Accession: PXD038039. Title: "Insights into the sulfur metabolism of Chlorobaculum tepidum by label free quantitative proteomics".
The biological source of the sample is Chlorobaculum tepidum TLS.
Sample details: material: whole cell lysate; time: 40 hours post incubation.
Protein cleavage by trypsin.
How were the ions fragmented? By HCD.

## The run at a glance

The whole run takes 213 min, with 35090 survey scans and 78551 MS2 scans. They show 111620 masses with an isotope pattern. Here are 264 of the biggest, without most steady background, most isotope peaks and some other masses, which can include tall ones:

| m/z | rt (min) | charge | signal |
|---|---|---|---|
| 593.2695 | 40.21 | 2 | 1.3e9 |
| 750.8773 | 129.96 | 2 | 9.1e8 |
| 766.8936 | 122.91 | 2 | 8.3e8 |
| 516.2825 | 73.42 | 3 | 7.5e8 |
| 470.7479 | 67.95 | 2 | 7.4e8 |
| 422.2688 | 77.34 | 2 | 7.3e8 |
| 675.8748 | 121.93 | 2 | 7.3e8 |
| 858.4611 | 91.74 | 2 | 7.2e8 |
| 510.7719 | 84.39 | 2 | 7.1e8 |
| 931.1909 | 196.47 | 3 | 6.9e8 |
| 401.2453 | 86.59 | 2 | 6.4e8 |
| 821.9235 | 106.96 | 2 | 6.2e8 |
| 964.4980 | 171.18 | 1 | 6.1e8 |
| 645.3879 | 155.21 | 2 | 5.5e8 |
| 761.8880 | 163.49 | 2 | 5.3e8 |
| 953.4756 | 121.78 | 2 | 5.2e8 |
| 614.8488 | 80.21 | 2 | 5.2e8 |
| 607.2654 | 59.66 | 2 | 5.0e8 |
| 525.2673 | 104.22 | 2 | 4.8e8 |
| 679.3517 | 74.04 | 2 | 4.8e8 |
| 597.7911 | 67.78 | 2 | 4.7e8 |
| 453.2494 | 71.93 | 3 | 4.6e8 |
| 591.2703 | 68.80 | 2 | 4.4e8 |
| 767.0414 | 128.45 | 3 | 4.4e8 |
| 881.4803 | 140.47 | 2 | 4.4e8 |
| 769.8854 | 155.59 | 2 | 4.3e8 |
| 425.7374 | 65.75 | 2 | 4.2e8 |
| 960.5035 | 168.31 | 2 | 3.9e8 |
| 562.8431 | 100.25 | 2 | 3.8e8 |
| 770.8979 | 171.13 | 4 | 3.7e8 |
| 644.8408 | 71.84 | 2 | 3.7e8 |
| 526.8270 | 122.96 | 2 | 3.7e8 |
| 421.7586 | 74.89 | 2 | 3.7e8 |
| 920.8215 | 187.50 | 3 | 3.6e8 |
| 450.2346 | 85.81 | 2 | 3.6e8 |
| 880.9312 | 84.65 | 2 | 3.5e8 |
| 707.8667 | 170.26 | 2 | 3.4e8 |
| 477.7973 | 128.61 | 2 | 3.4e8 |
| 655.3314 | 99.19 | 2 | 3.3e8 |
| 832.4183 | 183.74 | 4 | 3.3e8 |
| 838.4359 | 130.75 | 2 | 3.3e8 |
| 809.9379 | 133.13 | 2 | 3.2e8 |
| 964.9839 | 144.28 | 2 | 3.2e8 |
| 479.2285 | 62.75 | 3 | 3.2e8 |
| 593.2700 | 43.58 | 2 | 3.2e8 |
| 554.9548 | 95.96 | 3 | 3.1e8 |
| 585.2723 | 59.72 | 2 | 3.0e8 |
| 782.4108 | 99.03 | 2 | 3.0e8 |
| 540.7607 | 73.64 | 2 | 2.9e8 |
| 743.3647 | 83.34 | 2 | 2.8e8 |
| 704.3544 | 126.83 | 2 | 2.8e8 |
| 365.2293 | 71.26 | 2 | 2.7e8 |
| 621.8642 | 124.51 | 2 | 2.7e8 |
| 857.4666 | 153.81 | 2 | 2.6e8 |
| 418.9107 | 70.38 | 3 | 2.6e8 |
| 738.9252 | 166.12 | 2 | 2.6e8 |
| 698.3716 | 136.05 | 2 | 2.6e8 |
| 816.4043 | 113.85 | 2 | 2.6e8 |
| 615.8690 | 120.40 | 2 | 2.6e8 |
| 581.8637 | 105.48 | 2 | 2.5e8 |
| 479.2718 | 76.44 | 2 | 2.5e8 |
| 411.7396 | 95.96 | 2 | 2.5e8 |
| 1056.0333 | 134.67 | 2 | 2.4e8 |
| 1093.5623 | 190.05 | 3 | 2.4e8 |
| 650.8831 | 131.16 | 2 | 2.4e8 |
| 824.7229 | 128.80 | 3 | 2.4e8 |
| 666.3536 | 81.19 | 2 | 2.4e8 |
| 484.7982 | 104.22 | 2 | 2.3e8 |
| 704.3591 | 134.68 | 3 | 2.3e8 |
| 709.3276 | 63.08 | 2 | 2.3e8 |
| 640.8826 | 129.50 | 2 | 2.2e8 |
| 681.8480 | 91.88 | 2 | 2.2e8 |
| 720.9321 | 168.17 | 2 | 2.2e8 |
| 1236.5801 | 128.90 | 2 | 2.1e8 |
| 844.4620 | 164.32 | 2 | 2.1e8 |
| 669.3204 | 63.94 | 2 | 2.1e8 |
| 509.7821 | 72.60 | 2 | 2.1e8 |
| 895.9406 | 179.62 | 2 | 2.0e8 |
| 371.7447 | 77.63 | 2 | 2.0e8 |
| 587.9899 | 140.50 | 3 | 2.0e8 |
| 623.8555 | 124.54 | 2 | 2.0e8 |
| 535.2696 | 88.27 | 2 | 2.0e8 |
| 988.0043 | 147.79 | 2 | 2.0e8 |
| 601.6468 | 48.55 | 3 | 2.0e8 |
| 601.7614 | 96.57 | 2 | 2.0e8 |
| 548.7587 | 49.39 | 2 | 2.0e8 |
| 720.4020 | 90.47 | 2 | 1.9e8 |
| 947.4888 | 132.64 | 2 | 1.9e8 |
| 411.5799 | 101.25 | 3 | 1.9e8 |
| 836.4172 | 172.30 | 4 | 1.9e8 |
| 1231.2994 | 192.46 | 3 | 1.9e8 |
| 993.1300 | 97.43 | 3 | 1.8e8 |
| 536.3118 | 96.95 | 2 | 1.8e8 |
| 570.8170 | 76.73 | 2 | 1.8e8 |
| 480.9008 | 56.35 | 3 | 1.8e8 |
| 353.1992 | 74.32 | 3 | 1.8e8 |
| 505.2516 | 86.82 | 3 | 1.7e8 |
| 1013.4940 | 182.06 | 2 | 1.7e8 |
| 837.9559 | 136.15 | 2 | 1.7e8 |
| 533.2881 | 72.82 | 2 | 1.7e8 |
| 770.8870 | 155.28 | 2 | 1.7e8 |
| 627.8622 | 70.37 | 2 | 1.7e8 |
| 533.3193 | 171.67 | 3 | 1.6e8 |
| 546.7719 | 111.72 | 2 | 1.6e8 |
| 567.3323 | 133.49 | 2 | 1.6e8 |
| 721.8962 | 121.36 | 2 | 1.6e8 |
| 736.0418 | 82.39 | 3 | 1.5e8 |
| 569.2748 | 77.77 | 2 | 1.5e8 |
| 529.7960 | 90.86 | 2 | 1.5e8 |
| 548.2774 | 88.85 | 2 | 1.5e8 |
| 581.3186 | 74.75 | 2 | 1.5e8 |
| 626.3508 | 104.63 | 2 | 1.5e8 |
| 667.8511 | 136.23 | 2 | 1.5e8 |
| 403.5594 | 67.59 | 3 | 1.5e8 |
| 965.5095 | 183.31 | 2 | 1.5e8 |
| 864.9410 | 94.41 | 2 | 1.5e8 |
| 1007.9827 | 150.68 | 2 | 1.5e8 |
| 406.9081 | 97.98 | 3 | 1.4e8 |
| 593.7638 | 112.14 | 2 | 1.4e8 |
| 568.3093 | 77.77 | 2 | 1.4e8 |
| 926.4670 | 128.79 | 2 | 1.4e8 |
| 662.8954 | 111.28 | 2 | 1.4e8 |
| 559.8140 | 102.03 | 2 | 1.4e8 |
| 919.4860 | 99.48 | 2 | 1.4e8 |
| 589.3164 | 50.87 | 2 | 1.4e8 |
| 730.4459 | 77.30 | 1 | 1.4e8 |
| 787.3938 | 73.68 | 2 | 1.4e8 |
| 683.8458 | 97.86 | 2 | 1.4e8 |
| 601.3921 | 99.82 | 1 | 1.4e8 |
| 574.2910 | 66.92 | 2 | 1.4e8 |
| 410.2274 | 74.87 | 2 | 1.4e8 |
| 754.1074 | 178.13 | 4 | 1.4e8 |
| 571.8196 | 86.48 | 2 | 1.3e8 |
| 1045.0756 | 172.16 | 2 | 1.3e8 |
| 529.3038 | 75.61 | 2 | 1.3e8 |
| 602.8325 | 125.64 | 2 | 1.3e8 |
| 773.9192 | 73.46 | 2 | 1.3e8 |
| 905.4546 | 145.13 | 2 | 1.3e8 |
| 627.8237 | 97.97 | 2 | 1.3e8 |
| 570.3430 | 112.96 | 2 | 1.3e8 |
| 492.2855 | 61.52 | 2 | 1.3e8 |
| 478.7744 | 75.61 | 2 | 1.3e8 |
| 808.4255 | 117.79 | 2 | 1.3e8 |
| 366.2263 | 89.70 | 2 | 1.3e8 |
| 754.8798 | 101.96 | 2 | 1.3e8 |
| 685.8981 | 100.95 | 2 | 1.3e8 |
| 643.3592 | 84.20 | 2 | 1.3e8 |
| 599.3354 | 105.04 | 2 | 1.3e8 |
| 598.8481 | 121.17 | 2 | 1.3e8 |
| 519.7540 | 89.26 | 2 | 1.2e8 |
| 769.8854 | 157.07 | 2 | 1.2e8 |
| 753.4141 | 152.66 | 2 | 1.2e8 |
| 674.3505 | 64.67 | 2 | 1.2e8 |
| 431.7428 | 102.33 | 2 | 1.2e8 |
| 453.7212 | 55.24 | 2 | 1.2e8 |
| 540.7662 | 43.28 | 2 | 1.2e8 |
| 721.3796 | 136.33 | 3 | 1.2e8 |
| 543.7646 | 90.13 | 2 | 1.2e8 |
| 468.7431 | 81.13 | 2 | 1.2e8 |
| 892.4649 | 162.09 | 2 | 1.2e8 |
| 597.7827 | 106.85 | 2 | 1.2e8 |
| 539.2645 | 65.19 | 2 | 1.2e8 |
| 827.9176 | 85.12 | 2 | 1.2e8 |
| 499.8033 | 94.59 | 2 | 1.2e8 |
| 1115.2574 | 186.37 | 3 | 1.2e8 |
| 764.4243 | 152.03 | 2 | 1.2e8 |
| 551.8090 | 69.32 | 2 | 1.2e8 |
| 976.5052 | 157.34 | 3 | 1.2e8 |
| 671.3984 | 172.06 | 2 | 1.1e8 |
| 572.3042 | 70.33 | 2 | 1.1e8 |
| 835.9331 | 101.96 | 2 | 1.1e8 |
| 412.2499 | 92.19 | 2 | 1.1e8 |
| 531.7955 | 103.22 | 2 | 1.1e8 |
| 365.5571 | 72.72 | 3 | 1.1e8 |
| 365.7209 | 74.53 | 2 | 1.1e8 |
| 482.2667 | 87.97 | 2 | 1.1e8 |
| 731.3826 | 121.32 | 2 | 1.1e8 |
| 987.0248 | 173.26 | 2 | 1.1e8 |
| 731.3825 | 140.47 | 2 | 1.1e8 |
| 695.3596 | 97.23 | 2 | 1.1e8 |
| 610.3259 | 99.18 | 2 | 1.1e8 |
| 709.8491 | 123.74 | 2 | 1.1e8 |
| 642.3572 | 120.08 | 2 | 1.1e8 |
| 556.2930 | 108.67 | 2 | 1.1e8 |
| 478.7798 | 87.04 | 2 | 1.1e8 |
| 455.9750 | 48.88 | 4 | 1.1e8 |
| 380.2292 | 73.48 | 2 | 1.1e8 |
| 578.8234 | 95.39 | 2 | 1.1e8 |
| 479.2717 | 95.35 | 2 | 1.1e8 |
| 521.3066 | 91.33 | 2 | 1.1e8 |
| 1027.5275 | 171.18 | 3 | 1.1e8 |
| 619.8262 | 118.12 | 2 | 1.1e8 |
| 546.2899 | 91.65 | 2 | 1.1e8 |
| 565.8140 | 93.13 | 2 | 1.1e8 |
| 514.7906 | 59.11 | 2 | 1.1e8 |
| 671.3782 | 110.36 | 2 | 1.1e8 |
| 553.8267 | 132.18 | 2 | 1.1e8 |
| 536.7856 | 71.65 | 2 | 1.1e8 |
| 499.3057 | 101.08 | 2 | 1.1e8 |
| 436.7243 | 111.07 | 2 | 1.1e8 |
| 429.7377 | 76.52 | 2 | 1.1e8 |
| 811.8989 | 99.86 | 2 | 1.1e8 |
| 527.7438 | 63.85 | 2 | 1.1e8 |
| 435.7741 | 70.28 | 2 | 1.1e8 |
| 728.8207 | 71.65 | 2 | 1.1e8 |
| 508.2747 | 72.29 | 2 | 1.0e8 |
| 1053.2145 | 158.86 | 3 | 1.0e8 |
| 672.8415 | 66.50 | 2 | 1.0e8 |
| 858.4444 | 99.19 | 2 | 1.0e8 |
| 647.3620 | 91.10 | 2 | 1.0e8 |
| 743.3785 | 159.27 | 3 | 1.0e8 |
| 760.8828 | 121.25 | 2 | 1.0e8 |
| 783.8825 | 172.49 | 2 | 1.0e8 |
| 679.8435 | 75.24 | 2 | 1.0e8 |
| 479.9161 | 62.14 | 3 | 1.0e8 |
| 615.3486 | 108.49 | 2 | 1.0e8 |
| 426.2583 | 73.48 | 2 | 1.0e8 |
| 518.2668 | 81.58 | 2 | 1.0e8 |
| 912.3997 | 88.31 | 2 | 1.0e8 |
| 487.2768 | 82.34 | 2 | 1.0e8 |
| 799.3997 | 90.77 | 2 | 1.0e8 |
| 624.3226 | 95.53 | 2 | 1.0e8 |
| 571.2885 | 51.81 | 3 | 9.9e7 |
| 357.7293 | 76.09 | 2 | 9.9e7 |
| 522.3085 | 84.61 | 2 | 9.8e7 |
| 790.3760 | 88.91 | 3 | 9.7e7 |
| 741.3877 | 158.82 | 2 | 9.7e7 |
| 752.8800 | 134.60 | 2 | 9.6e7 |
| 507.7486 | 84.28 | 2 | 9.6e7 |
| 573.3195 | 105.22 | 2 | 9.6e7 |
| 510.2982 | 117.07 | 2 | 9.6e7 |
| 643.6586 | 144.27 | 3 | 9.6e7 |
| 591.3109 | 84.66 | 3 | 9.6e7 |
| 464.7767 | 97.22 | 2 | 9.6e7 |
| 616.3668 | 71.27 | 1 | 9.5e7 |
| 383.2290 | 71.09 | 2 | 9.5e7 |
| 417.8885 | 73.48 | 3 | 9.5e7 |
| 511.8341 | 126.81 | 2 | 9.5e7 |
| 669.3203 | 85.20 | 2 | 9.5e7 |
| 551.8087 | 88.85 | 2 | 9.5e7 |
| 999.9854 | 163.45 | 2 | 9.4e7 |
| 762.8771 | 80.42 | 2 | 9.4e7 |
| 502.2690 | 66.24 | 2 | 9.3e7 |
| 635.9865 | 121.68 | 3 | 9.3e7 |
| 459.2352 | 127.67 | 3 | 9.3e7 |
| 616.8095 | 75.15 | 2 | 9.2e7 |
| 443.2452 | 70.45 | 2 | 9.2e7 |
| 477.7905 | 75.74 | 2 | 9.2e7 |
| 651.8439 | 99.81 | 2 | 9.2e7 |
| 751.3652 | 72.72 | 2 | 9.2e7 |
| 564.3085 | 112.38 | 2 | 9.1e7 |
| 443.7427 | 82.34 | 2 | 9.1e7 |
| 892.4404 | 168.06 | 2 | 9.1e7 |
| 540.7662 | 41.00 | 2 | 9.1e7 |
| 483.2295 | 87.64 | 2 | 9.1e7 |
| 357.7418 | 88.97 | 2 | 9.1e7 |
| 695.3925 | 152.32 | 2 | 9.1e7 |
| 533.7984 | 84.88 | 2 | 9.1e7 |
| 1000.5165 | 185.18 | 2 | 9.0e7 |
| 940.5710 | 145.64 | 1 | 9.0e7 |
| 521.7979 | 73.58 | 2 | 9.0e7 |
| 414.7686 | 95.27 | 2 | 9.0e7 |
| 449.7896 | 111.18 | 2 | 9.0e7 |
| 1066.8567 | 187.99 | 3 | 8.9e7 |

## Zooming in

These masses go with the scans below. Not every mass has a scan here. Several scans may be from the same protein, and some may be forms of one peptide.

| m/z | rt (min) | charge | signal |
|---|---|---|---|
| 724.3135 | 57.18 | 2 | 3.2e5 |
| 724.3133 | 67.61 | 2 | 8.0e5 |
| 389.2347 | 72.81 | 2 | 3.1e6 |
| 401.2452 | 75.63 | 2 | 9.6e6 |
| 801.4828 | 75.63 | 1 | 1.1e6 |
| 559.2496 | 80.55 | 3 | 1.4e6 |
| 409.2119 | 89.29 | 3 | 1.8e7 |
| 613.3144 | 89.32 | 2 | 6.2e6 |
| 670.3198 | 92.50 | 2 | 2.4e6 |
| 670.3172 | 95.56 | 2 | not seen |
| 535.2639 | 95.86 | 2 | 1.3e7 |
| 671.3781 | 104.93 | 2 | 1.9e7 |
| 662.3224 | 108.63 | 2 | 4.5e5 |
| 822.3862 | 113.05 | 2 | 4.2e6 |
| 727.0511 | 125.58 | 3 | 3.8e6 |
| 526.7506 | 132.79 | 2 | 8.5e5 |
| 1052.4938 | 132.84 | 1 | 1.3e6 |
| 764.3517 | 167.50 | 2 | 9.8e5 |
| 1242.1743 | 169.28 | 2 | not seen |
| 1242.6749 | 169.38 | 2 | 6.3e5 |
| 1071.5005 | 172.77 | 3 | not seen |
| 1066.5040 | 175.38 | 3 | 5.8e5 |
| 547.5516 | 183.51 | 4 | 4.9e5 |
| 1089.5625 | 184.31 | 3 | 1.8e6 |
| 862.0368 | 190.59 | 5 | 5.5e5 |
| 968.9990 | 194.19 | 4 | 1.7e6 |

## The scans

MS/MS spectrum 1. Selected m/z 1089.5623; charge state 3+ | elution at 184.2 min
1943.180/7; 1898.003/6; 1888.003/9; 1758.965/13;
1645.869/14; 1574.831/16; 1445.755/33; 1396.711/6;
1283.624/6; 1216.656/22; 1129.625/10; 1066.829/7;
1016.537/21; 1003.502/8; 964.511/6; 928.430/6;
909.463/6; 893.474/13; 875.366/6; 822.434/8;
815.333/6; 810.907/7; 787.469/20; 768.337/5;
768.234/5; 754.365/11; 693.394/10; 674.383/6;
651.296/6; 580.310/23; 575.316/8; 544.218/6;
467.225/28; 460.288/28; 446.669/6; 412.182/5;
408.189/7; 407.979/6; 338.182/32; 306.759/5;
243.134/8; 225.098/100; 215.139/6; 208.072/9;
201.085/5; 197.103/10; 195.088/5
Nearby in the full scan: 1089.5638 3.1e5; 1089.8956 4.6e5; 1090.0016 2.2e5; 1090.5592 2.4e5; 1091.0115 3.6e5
Match: none found

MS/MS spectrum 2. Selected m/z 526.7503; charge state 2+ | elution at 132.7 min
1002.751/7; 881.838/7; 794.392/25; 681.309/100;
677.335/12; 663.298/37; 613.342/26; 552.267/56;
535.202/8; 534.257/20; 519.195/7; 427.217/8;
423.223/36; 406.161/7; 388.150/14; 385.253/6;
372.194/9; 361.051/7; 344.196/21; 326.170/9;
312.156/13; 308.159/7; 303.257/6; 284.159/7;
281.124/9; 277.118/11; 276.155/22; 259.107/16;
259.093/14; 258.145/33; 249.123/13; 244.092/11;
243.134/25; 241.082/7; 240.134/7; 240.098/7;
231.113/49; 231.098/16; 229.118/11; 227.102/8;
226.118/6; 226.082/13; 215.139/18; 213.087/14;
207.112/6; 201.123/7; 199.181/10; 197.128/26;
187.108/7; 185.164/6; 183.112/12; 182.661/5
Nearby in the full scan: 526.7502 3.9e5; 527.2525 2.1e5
Match: [Gln->pyro-Glu]-QFIEEFEK 0.99
From: C_GCAxxG_C_C family protein (CT0642, Q8KEP4)
Fragment ions: 276.155 y2, 423.223 y3, 552.267 y4, 681.309 y5, 794.392 y6, 259.107 b2, 372.194 b3, 258.145 y2-H2O, 534.257 y4-H2O, 663.298 y5-H2O, 231.113 a2, 344.196 a3, 215.139 IE-CO internal, 231.098 EE-CO internal, 241.082 EE-H2O internal, 243.134 IE internal, 249.123 EF-CO internal, 259.093 EE internal, 277.118 EF internal, 388.150 EEF-H2O internal, 406.161 EEF internal, 535.202 EEFE internal

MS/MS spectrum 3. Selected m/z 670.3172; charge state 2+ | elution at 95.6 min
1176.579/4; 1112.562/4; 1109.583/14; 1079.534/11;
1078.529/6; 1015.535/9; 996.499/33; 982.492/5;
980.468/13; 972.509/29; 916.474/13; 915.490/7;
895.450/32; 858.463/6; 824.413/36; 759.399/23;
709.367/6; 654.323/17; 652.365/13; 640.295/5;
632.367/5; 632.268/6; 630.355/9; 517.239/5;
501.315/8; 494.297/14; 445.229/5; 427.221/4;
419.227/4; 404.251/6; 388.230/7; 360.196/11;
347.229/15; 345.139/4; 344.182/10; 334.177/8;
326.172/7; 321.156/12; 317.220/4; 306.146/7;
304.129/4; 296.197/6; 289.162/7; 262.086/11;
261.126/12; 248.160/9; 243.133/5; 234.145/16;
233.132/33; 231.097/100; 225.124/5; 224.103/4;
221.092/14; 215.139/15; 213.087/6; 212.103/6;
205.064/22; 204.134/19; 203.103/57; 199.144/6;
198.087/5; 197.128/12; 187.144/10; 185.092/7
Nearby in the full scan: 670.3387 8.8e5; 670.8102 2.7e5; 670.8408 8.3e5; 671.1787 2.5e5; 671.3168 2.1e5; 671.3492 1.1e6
Match: YGM[Oxidation]GGVEELVNR 0.90
From: C_GCAxxG_C_C family protein (CT0642, Q8KEP4)
Fragment ions: 289.162 y2, 388.230 y3, 501.315 y4, 630.355 y5, 759.399 y6, 858.463 y7, 915.490 y8, 972.509 y9, 221.092 b2, 1112.562 y11-CH4SO, 304.129 b3-CH4SO, 517.239 b6-CH4SO
Another precursor seems to contribute: TELTAGDSAFLSK (2+, m/z 670.34): 231.097 b2, 234.145 y2, 344.182 b3, 347.229 y3, 445.229 b4, 494.297 y4, 652.365 y6, 824.413 y8, 895.450 y9, 996.499 y10, 1109.583 y11

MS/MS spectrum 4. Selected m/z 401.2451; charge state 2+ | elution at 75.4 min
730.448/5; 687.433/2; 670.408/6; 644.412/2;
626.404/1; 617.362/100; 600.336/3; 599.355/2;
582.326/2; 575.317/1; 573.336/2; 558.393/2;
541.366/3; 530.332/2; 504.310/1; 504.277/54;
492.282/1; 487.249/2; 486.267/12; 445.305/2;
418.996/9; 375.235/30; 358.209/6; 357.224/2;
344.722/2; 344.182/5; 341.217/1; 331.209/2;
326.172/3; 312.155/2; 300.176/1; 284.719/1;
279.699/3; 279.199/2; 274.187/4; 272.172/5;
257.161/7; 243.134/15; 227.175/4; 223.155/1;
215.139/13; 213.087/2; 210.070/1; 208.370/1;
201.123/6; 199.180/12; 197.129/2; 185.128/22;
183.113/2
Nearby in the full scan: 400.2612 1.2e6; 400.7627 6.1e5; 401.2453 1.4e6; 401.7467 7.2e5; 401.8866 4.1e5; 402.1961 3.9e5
Match: ALLETVR 0.99
From: YicC family protein (CT0246, Q8KFS6)
Fragment ions: 274.187 y2, 375.235 y3, 504.277 y4, 617.362 y5, 730.448 y6, 185.128 b2, 257.161 y2-NH3, 357.224 y3-H2O, 358.209 y3-NH3, 486.267 y4-H2O, 487.249 y4-NH3, 599.355 y5-H2O, 600.336 y5-NH3, 300.176 y5-H2O++, 183.113 TV-H2O internal, 199.180 LL-CO internal, 201.123 TV internal, 215.139 LE-CO internal, 227.175 LL internal, 243.134 LE internal, 326.172 LET-H2O internal, 344.182 LET internal

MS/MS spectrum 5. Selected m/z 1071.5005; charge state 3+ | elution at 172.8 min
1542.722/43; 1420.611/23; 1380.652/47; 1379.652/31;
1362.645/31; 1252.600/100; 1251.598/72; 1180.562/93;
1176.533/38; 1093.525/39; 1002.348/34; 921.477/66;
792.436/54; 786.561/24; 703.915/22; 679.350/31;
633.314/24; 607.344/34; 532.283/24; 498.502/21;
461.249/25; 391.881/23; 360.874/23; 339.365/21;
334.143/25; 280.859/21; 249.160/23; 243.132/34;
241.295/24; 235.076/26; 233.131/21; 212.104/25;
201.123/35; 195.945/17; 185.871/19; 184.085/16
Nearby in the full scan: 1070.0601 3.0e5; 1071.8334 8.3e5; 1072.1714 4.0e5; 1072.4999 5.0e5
Match: M[Oxidation]LYDNAQLAASYLEAYQASGDELFANTAR 0.90
From: Spermatogenesis-associated protein 20-like TRX domain-containing protein (CT1279, Q8KCX8)
Fragment ions: 461.249 y4, 532.283 y5, 679.350 y6, 792.436 y7, 921.477 y8, 1093.525 y10, 1180.562 y11, 1251.598 y12, 1379.652 y13, 1542.722 y14, 1176.533 b11-H2O, 233.131 a2, 243.132 LE internal, 1252.600 y12 isotope, 1380.652 y13 isotope

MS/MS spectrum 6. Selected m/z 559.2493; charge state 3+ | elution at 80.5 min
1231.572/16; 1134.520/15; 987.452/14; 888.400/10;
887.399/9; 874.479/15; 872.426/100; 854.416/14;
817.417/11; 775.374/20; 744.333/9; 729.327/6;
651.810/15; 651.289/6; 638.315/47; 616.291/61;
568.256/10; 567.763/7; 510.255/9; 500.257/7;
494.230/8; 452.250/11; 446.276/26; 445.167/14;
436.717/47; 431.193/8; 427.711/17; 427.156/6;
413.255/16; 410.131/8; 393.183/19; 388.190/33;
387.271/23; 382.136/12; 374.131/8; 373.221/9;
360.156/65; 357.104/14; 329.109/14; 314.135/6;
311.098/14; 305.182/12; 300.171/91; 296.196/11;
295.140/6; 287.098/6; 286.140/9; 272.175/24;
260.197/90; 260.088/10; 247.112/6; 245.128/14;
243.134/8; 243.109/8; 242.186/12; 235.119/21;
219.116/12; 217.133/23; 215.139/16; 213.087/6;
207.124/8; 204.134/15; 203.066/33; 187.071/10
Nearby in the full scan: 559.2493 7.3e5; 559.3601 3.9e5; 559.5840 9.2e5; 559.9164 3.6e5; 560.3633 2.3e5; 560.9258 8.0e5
Match: SDGNAPFDPHGEFTGK 0.99
From: Spermatogenesis-associated protein 20-like TRX domain-containing protein (CT1279, Q8KCX8)
Fragment ions: 204.134 y2, 305.182 y3, 452.250 y4, 638.315 y6, 775.374 y7, 388.190 y7++, 872.426 y8, 436.717 y8++, 987.452 y9, 494.230 y9++, 1134.520 y10, 567.763 y10++, 1231.572 y11, 616.291 y11++, 651.810 y12++, 203.066 b2, 260.088 b3, 374.131 b4, 445.167 b5, 854.416 y8-H2O, 427.711 y8-H2O++, 357.104 b4-NH3, 427.156 b5-H2O, 187.071 GE internal, 207.124 PH-CO internal, 213.087 DP internal, 217.133 PF-CO internal, 235.119 PH internal, 243.109 GNA internal, 245.128 PF internal, 287.098 DGN internal, 360.156 PFD internal, 431.193 APFD internal, 651.289 PFDPHG internal

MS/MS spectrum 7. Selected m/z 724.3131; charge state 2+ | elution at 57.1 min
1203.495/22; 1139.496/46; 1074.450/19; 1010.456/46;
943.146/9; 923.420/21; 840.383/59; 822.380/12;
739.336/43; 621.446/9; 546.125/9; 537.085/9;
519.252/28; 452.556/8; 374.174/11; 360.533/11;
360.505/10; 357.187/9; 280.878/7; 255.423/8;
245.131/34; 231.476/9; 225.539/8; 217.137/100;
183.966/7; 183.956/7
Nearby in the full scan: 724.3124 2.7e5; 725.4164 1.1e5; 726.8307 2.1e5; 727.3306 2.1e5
Match: MLESM[Oxidation]TGYGSAER 0.90
From: YicC family protein (CT0246, Q8KFS6)
Fragment ions: 519.252 y5, 739.336 y7, 840.383 y8, 1074.450 y10, 1203.495 y11, 245.131 b2, 374.174 b3, 357.187 y3-H2O, 822.380 y8-H2O, 923.420 y9-CH4SO, 1010.456 y10-CH4SO, 1139.496 y11-CH4SO, 217.137 a2

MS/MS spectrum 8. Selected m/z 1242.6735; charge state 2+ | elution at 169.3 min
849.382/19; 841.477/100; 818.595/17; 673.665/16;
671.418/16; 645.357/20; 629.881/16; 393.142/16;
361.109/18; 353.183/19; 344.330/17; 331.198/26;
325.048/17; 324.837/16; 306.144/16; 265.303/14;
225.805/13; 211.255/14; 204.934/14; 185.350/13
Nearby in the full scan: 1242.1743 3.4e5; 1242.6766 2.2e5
Match: ISAFVQLQLEEAEALPVTVNPSK picked at isotope +1 0.60
From: YicC family protein (CT0246, Q8KFS6), if the peptide is right
Fragment ions: 331.198 y3, 645.357 y6, 841.477 y8, 306.144 SAF internal

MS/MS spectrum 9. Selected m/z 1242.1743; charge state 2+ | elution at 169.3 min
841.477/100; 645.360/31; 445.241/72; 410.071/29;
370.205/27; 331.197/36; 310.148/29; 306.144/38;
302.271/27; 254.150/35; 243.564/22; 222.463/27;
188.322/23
Match: ISAFVQLQLEEAEALPVTVNPSK 0.60
From: YicC family protein (CT0246, Q8KFS6), if the peptide is right
Fragment ions: 331.197 y3, 445.241 y4, 645.360 y6, 841.477 y8, 254.150 b3-H2O, 306.144 SAF internal

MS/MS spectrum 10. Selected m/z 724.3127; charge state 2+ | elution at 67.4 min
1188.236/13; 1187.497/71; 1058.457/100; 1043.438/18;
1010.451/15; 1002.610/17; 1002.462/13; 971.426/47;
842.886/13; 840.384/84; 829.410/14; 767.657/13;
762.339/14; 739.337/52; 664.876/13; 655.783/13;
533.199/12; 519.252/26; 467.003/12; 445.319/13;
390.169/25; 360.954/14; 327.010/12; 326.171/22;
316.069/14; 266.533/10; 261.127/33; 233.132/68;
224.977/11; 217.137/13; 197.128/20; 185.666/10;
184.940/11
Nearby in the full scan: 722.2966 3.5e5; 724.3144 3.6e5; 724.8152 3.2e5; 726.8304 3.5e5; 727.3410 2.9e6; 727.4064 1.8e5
The same precursor as scan 7, but 10 min later. A modification may sit on another residue here, which would move the fragments between the two sites. Shared peaks include scan 7's y5, y7 and y8.
Match: M[Oxidation]LESMTGYGSAER 0.99
From: YicC family protein (CT0246, Q8KFS6)
Fragment ions: 519.252 y5, 739.337 y7, 840.384 y8, 971.426 y9, 1058.457 y10, 1187.497 y11, 261.127 b2, 390.169 b3, 197.128 b2-CH4SO, 326.171 b3-CH4SO, 233.132 a2

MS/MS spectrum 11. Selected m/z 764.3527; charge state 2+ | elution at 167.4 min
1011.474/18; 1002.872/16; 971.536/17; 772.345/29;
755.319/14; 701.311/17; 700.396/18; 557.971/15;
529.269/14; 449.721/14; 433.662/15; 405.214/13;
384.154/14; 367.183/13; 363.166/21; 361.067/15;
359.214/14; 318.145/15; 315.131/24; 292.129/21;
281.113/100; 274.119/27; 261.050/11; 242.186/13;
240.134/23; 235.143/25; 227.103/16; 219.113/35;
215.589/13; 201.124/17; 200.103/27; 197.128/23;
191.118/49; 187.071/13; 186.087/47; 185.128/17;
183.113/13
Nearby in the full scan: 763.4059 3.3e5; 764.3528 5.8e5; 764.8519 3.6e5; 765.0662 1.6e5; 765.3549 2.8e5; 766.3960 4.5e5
Match: NAESLDAALGSFAFD 0.90
From: Spermatogenesis-associated protein 20-like TRX domain-containing protein (CT1279, Q8KCX8)
Fragment ions: 281.113 y2, 186.087 b2, 315.131 b3, 701.311 b7, 772.345 b8, 384.154 b4-H2O, 755.319 b8-NH3, 1011.474 b11-H2O, 274.119 GSF-H2O internal, 292.129 GSF internal, 363.166 GSFA internal, 405.214 LGSF internal

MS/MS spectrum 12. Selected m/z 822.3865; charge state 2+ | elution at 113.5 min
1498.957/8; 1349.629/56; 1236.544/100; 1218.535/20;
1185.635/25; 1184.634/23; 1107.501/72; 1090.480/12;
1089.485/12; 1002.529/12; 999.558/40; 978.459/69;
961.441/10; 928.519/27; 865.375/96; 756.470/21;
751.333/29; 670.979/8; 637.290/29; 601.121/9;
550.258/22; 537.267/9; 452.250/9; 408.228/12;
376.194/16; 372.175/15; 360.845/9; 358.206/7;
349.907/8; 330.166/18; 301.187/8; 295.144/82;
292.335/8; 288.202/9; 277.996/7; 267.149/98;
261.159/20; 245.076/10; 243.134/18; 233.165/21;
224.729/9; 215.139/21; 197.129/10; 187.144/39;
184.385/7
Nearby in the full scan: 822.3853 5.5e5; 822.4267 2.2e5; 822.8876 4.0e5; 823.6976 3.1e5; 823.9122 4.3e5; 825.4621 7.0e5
Match: FFIEELNNSSSGSGR 0.99
From: YicC family protein (CT0246, Q8KFS6)
Fragment ions: 376.194 y4, 550.258 y6, 637.290 y7, 751.333 y8, 865.375 y9, 978.459 y10, 1107.501 y11, 1236.544 y12, 1349.629 y13, 295.144 b2, 408.228 b3, 537.267 b4, 961.441 y10-NH3, 1089.485 y11-H2O, 1090.480 y11-NH3, 1218.535 y12-H2O, 267.149 a2, 215.139 IE-CO internal, 233.165 FI-CO internal, 243.134 IE internal, 261.159 FI internal, 372.175 IEE internal

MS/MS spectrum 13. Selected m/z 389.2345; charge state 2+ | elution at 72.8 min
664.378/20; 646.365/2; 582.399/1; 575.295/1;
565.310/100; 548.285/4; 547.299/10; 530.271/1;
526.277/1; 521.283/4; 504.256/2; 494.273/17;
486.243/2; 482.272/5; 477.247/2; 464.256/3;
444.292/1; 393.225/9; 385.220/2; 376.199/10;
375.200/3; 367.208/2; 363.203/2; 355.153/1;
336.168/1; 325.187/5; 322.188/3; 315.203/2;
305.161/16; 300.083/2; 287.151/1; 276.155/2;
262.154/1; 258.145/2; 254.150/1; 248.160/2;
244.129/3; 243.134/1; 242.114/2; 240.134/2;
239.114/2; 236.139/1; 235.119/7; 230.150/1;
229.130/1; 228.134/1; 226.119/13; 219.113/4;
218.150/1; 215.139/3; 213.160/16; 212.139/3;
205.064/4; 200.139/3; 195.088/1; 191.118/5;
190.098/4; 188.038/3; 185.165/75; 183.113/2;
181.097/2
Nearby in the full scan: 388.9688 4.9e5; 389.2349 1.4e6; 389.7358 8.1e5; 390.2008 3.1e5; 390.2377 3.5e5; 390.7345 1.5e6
Match: LVATAFR 0.99
From: Spermatogenesis-associated protein 20-like TRX domain-containing protein (CT1279, Q8KCX8)
Fragment ions: 322.188 y2, 393.225 y3, 494.273 y4, 565.310 y5, 664.378 y6, 213.160 b2, 305.161 y2-NH3, 376.199 y3-NH3, 477.247 y4-NH3, 547.299 y5-H2O, 548.285 y5-NH3, 646.365 y6-H2O, 185.165 a2, 191.118 AF-CO internal, 219.113 AF internal, 226.119 ATA-H2O internal, 244.129 ATA internal

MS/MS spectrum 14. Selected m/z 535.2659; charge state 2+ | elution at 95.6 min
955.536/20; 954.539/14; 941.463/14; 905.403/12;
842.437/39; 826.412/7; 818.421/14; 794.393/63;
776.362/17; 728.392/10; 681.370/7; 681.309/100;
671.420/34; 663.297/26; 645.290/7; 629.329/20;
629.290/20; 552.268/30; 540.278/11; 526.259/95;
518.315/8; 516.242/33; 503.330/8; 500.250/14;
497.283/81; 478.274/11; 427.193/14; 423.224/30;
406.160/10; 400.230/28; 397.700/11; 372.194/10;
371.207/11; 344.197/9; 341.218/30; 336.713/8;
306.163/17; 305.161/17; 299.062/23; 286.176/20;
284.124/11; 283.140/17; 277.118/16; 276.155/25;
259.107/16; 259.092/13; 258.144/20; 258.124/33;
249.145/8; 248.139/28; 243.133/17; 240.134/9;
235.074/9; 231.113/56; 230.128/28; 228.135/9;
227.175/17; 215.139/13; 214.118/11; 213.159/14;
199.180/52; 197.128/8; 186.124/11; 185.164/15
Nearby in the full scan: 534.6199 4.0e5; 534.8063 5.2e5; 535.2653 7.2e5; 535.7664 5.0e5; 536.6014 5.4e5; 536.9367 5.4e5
Relative to scan 2, this peptide measures about 17.03 Da heavier. Recurring here: scan 2's y2, y3, y4, y5 and y6.
Match: QFIEEFEK 0.99
From: C_GCAxxG_C_C family protein (CT0642, Q8KEP4)
Fragment ions: 276.155 y2, 423.224 y3, 552.268 y4, 681.309 y5, 794.393 y6, 397.700 y6++, 941.463 y7, 258.144 y2-H2O, 663.297 y5-H2O, 258.124 b2-H2O, 259.107 b2-NH3, 371.207 b3-H2O, 372.194 b3-NH3, 500.250 b4-H2O, 629.290 b5-H2O, 776.362 b6-H2O, 905.403 b7-H2O, 248.139 a2, 526.259 precursor-H2O++, 215.139 IE-CO internal, 243.133 IE internal, 259.092 EE internal, 277.118 EF internal, 406.160 EEF internal

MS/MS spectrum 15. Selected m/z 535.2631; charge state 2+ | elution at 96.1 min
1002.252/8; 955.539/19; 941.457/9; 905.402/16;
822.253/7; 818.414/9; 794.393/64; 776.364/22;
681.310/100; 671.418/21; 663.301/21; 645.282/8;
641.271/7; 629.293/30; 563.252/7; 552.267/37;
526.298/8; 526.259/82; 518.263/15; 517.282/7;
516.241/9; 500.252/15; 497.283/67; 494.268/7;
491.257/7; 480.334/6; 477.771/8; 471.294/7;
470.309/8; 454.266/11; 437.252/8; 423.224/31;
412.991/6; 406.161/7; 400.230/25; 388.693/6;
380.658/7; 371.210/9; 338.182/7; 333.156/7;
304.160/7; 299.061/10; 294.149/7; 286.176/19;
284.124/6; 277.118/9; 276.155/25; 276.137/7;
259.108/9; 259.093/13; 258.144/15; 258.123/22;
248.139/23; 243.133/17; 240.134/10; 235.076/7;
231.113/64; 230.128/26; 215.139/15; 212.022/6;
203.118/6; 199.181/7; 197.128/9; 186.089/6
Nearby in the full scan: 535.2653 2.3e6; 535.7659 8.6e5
The same precursor as scan 14. The peaks in common include scan 14's y2, y3, y4, y5, y6 and y7.
Match: QFIEEFEK 0.99
From: C_GCAxxG_C_C family protein (CT0642, Q8KEP4)
Fragment ions: 276.155 y2, 423.224 y3, 552.267 y4, 681.310 y5, 794.393 y6, 941.457 y7, 276.137 b2, 518.263 b4, 258.144 y2-H2O, 663.301 y5-H2O, 388.693 y6-H2O++, 258.123 b2-H2O, 259.108 b2-NH3, 371.210 b3-H2O, 500.252 b4-H2O, 629.293 b5-H2O, 776.364 b6-H2O, 905.402 b7-H2O, 248.139 a2, 526.259 precursor-H2O++, 215.139 IE-CO internal, 243.133 IE internal, 259.093 EE internal, 277.118 EF internal, 406.161 EEF internal

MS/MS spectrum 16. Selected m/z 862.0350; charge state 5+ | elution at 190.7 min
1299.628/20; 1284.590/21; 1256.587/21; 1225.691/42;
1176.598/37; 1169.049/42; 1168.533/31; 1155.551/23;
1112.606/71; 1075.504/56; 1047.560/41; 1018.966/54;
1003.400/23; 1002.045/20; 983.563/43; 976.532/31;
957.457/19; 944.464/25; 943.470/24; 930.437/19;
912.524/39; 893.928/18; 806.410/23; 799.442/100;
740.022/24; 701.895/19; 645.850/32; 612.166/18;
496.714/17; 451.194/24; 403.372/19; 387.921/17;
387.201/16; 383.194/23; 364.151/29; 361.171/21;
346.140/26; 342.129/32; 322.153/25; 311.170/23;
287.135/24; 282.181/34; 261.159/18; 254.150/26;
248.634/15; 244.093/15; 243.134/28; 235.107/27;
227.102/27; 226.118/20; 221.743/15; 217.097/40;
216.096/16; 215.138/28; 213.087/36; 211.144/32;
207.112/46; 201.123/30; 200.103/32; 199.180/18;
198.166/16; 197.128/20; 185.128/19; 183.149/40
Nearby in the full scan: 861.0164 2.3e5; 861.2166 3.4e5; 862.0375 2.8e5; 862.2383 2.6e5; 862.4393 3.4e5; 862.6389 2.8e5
Match: FSEIFEPDHTILEHPDEIWPIAQSALIEAIGNLKEM[Oxidation]R picked at isotope +1 0.80; or FSEIFEPDHTILEHPDEIWPIAQ[Deamidated]SALIEAIGNLKEM[Oxidation]R 0.10
The extra dalton could be deamidation or an isotope peak.
From: YicC family protein (CT0246, Q8KFS6)
Fragment ions (best match): 322.153 y2, 451.194 y3, 806.410 y6, 976.532 y8, 1047.560 y9, 1176.598 y10, 701.895 y12++, 235.107 b2, 364.151 b3, 1018.966 b17++, 1075.504 b18++, 1168.533 b19++, 799.442 y7-CH4SO, 912.524 y8-CH4SO, 983.563 y9-CH4SO, 1112.606 y10-CH4SO, 1225.691 y11-CH4SO, 217.097 b2-H2O, 346.140 b3-H2O, 207.112 a2, 282.181 PIA internal, 287.135 AQS internal, 342.129 EPD internal

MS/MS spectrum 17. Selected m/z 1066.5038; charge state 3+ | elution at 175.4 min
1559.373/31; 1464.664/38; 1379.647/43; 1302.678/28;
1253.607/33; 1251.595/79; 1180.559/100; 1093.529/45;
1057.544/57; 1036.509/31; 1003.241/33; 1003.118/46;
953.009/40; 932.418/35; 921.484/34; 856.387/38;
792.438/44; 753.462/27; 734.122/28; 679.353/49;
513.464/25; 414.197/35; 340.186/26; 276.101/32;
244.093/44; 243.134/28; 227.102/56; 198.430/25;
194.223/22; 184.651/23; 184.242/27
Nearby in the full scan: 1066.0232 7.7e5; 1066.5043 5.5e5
Match: MLYDNAQLAASYLEAYQASGDELFANTAR picked at isotope +1 0.90
From: Spermatogenesis-associated protein 20-like TRX domain-containing protein (CT1279, Q8KCX8)
Fragment ions: 679.353 y6, 792.438 y7, 921.484 y8, 1036.509 y9, 1093.529 y10, 1180.559 y11, 1251.595 y12, 1379.647 y13, 932.418 b8-NH3, 243.134 LE internal

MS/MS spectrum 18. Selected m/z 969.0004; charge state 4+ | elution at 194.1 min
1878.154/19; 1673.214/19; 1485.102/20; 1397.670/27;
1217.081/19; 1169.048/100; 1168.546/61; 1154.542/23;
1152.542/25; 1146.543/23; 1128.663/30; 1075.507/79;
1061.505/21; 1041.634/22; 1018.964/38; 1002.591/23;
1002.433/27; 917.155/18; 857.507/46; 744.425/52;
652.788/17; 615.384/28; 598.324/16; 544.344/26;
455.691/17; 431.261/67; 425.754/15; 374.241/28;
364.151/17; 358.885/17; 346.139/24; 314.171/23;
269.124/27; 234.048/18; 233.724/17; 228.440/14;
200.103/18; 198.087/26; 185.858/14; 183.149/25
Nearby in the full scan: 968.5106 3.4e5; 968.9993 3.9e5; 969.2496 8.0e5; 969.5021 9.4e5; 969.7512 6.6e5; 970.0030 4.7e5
Match: FSEIFEPDHTILEHPDEIWPIAQSALIEAIGNLK 0.90
From: YicC family protein (CT0246, Q8KFS6)
Fragment ions: 374.241 y3, 431.261 y4, 544.344 y5, 615.384 y6, 744.425 y7, 857.507 y8, 1041.634 y10, 1128.663 y11, 364.151 b3, 1018.964 b17++, 1075.507 b18++, 1168.546 b19++, 1217.081 b20++, 346.139 b3-H2O, 200.103 AQ internal, 314.171 IEA internal, 1169.048 b19++ isotope

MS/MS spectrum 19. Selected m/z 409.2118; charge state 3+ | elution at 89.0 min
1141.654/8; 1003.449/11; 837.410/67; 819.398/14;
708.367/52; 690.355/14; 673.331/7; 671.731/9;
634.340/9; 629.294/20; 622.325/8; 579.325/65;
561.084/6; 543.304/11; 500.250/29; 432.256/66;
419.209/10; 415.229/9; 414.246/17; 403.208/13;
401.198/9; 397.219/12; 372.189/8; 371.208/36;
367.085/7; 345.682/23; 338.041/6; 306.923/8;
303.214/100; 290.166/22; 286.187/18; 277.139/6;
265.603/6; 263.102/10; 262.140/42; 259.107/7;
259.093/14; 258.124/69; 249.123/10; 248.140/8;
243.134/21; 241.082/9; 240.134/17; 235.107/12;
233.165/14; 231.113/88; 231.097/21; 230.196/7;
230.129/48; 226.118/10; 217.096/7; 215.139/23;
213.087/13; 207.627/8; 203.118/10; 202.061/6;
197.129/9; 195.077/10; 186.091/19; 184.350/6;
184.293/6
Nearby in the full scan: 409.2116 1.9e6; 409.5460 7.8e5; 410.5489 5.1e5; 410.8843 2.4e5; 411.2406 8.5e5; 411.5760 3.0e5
Compared with scan 14, this peptide measures about 156.10 Da heavier. Shifted by that mass: scan 14's y2 to 432.256 (y3 here), y3 to 579.325 (y4 here), y4 to 708.367 (y5 here), y5 to 837.410 (y6 here).
Match: QFIEEFEKR 0.99
From: C_GCAxxG_C_C family protein (CT0642, Q8KEP4)
Fragment ions: 303.214 y2, 432.256 y3, 579.325 y4, 290.166 y4++, 708.367 y5, 837.410 y6, 419.209 y6++, 286.187 y2-NH3, 414.246 y3-H2O, 415.229 y3-NH3, 207.627 y3-H2O++, 690.355 y5-H2O, 345.682 y5-H2O++, 819.398 y6-H2O, 258.124 b2-H2O, 259.107 b2-NH3, 371.208 b3-H2O, 372.189 b3-NH3, 500.250 b4-H2O, 629.294 b5-H2O, 248.140 a2, 403.208 precursor-H2O+++, 215.139 IE-CO internal, 231.097 EE-CO internal, 241.082 EE-H2O internal, 243.134 IE internal, 259.093 EE internal

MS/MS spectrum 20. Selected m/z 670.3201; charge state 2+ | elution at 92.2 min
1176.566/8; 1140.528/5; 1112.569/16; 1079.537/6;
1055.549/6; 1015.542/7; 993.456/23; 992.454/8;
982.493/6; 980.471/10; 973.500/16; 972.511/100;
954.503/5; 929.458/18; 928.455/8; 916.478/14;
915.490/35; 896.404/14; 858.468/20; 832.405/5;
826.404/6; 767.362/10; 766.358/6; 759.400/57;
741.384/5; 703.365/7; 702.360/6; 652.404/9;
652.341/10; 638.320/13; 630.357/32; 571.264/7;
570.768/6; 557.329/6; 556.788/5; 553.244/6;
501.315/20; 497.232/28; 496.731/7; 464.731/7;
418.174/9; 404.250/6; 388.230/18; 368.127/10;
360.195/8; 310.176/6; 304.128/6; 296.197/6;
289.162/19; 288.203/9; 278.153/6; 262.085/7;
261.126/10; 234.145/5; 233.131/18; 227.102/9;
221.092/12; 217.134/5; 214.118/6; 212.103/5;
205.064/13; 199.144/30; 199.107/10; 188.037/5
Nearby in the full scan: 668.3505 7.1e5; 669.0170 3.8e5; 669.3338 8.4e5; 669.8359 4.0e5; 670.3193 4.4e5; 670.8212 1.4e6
Same precursor as scan 3, but 3 min earlier. The peaks in common include that scan's y2, y3, y4, y5, y6, y7, y8 and y9.
Match: YGM[Oxidation]GGVEELVNR 0.99
From: C_GCAxxG_C_C family protein (CT0642, Q8KEP4)
Fragment ions: 289.162 y2, 388.230 y3, 501.315 y4, 630.357 y5, 759.400 y6, 858.468 y7, 915.490 y8, 972.511 y9, 1176.566 y11, 221.092 b2, 368.127 b3, 741.384 y6-H2O, 954.503 y9-H2O, 1055.549 y10-CH4SO, 1112.569 y11-CH4SO, 304.128 b3-CH4SO, 418.174 b5-CH4SO, 638.320 precursor-CH4SO++, 205.064 GM[Oxidation] internal, 214.118 VN internal, 262.085 GM[Oxidation]G internal

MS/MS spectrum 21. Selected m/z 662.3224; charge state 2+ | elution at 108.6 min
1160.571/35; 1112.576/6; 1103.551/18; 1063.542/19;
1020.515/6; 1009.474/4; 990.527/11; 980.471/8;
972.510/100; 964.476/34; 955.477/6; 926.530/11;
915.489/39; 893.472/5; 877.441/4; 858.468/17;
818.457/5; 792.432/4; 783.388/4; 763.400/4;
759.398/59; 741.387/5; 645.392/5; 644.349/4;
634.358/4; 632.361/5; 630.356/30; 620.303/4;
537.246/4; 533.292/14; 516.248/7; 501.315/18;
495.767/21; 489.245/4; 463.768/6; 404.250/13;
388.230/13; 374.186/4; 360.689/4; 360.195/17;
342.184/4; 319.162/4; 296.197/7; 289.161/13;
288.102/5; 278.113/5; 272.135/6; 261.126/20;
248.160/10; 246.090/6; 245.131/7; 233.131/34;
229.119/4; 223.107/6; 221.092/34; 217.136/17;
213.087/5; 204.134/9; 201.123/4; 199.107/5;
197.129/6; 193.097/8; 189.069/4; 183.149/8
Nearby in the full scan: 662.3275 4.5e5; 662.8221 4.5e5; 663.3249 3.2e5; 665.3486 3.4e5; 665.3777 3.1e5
Relative to scan 3, this peptide measures about 15.99 Da lighter. The peaks in common include scan 3's y2, y3, y4, y5, y6, y7, y8 and y9.
Match: YGMGGVEELVNR 0.99
From: C_GCAxxG_C_C family protein (CT0642, Q8KEP4)
Fragment ions: 289.161 y2, 388.230 y3, 501.315 y4, 630.356 y5, 759.398 y6, 858.468 y7, 915.489 y8, 972.510 y9, 1103.551 y10, 1160.571 y11, 221.092 b2, 272.135 y2-NH3, 741.387 y6-H2O, 955.477 y9-NH3, 193.097 a2, 189.069 GM internal, 201.123 VE-CO internal, 229.119 VE internal, 246.090 GMG internal
Another precursor seems to contribute: M[Oxidation]LVSNMVEGVTK (2+, m/z 662.34): 248.160 y2, 261.126 b2, 360.195 b3, 404.250 y4, 533.292 y5, 632.361 y6, 763.400 y7, 877.441 y8, 964.476 y9, 1063.542 y10

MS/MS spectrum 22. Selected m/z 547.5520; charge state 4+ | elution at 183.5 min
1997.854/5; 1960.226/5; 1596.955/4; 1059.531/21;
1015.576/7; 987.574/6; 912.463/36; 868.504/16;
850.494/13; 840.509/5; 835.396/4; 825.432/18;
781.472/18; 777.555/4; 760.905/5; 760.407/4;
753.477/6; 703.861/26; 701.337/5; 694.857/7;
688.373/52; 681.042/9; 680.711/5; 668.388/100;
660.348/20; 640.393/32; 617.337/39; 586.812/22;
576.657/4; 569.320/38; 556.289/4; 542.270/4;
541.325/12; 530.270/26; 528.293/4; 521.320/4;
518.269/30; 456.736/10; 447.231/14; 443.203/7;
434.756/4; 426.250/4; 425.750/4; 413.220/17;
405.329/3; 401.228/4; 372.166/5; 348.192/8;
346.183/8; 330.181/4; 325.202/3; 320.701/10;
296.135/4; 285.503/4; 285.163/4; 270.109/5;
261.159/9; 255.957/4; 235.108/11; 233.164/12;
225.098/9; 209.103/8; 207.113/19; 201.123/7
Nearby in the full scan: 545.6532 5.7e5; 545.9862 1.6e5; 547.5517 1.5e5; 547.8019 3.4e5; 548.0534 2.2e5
Match: FPRPAVLSFLFSHAVATGNR 0.99
From: Spermatogenesis-associated protein 20-like TRX domain-containing protein (CT1279, Q8KCX8)
Fragment ions: 346.183 y3, 447.231 y4, 518.269 y5, 617.337 y6, 688.373 y7, 825.432 y8, 413.220 y8++, 912.463 y9, 456.736 y9++, 1059.531 y10, 530.270 y10++, 586.812 y11++, 660.348 y12++, 703.861 y13++, 760.407 y14++, 680.711 y19+++, 401.228 b3, 569.320 b5, 285.163 b5++, 668.388 b6, 781.472 b7, 868.504 b8, 434.756 b8++, 1015.576 b9, 694.857 y13-H2O++, 850.494 b8-H2O, 425.750 b8-H2O++, 541.325 a5, 640.393 a6, 753.477 a7, 840.509 a8, 987.574 a9, 201.123 LS internal, 207.113 SF-CO internal, 209.103 HA internal, 225.098 SH internal, 233.164 FL-CO internal, 235.108 SF internal, 261.159 FL internal, 296.135 SHA internal, 330.181 LSF-H2O internal, 348.192 LSF internal, 372.166 FSH internal, 443.203 FSHA internal, 521.320 PRPAV internal, 426.250 b8-H2O++ isotope, 681.042 y19+++ isotope, 760.905 y14++ isotope

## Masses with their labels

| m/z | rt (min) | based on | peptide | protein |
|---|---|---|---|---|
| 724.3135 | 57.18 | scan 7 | MLESM[Oxidation]TGYGSAER | YicC family protein (Q8KFS6) |
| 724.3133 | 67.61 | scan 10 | M[Oxidation]LESMTGYGSAER | YicC family protein (Q8KFS6) |
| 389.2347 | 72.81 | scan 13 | LVATAFR | Spermatogenesis-associated protein 20-like TRX domain-containing protein (Q8KCX8) |
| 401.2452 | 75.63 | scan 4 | ALLETVR | YicC family protein (Q8KFS6) |
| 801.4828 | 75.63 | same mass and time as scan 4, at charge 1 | ALLETVR | YicC family protein (Q8KFS6) |
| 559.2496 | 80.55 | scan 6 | SDGNAPFDPHGEFTGK | Spermatogenesis-associated protein 20-like TRX domain-containing protein (Q8KCX8) |
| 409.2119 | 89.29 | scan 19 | QFIEEFEKR | C_GCAxxG_C_C family protein (Q8KEP4) |
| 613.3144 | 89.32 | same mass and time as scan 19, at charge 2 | QFIEEFEKR | C_GCAxxG_C_C family protein (Q8KEP4) |
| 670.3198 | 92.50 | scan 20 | YGM[Oxidation]GGVEELVNR | C_GCAxxG_C_C family protein (Q8KEP4) |
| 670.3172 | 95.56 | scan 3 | YGM[Oxidation]GGVEELVNR | C_GCAxxG_C_C family protein (Q8KEP4) |
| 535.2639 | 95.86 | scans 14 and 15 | QFIEEFEK | C_GCAxxG_C_C family protein (Q8KEP4) |
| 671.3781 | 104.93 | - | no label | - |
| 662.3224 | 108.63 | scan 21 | YGMGGVEELVNR | C_GCAxxG_C_C family protein (Q8KEP4) |
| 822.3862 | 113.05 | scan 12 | FFIEELNNSSSGSGR | YicC family protein (Q8KFS6) |
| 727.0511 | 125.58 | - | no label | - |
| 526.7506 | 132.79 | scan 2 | [Gln->pyro-Glu]-QFIEEFEK | C_GCAxxG_C_C family protein (Q8KEP4) |
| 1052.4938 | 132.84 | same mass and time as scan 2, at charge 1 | [Gln->pyro-Glu]-QFIEEFEK | C_GCAxxG_C_C family protein (Q8KEP4) |
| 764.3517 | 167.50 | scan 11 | NAESLDAALGSFAFD | Spermatogenesis-associated protein 20-like TRX domain-containing protein (Q8KCX8) |
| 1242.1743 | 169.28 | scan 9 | ISAFVQLQLEEAEALPVTVNPSK (uncertain) | YicC family protein (Q8KFS6), if the peptide is right |
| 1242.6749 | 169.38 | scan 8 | ISAFVQLQLEEAEALPVTVNPSK picked at isotope +1 (uncertain) | YicC family protein (Q8KFS6), if the peptide is right |
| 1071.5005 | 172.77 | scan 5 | M[Oxidation]LYDNAQLAASYLEAYQASGDELFANTAR | Spermatogenesis-associated protein 20-like TRX domain-containing protein (Q8KCX8) |
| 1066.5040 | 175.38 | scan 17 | MLYDNAQLAASYLEAYQASGDELFANTAR picked at isotope +1 | Spermatogenesis-associated protein 20-like TRX domain-containing protein (Q8KCX8) |
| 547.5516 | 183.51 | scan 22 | FPRPAVLSFLFSHAVATGNR | Spermatogenesis-associated protein 20-like TRX domain-containing protein (Q8KCX8) |
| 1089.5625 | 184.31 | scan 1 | no label | - |
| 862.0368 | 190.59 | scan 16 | FSEIFEPDHTILEHPDEIWPIAQSALIEAIGNLKEM[Oxidation]R picked at isotope +1 (uncertain) | YicC family protein (Q8KFS6) |
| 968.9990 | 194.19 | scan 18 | FSEIFEPDHTILEHPDEIWPIAQSALIEAIGNLK | YicC family protein (Q8KFS6) |

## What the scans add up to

- Scans 2, 3, 14, 15, 19, 20 and 21: 3 peptides of C_GCAxxG_C_C family protein (CT0642, Q8KEP4). These scans cover residues 69-80 and 89-97 of its 149 residues.
- Scans 4, 7, 10, 12, 16 and 18: 5 peptides of YicC family protein (CT0246, Q8KFS6). These scans cover residues 1-13, 90-96, 113-149 and 234-248 of its 295 residues. Scans 8 and 9 may belong here too.
- Scans 5, 6, 11, 13, 17 and 22: 5 peptides of Spermatogenesis-associated protein 20-like TRX domain-containing protein (CT1279, Q8KCX8). These scans cover residues 208-227, 276-304, 371-386, 641-647 and 696-710 of its 710 residues.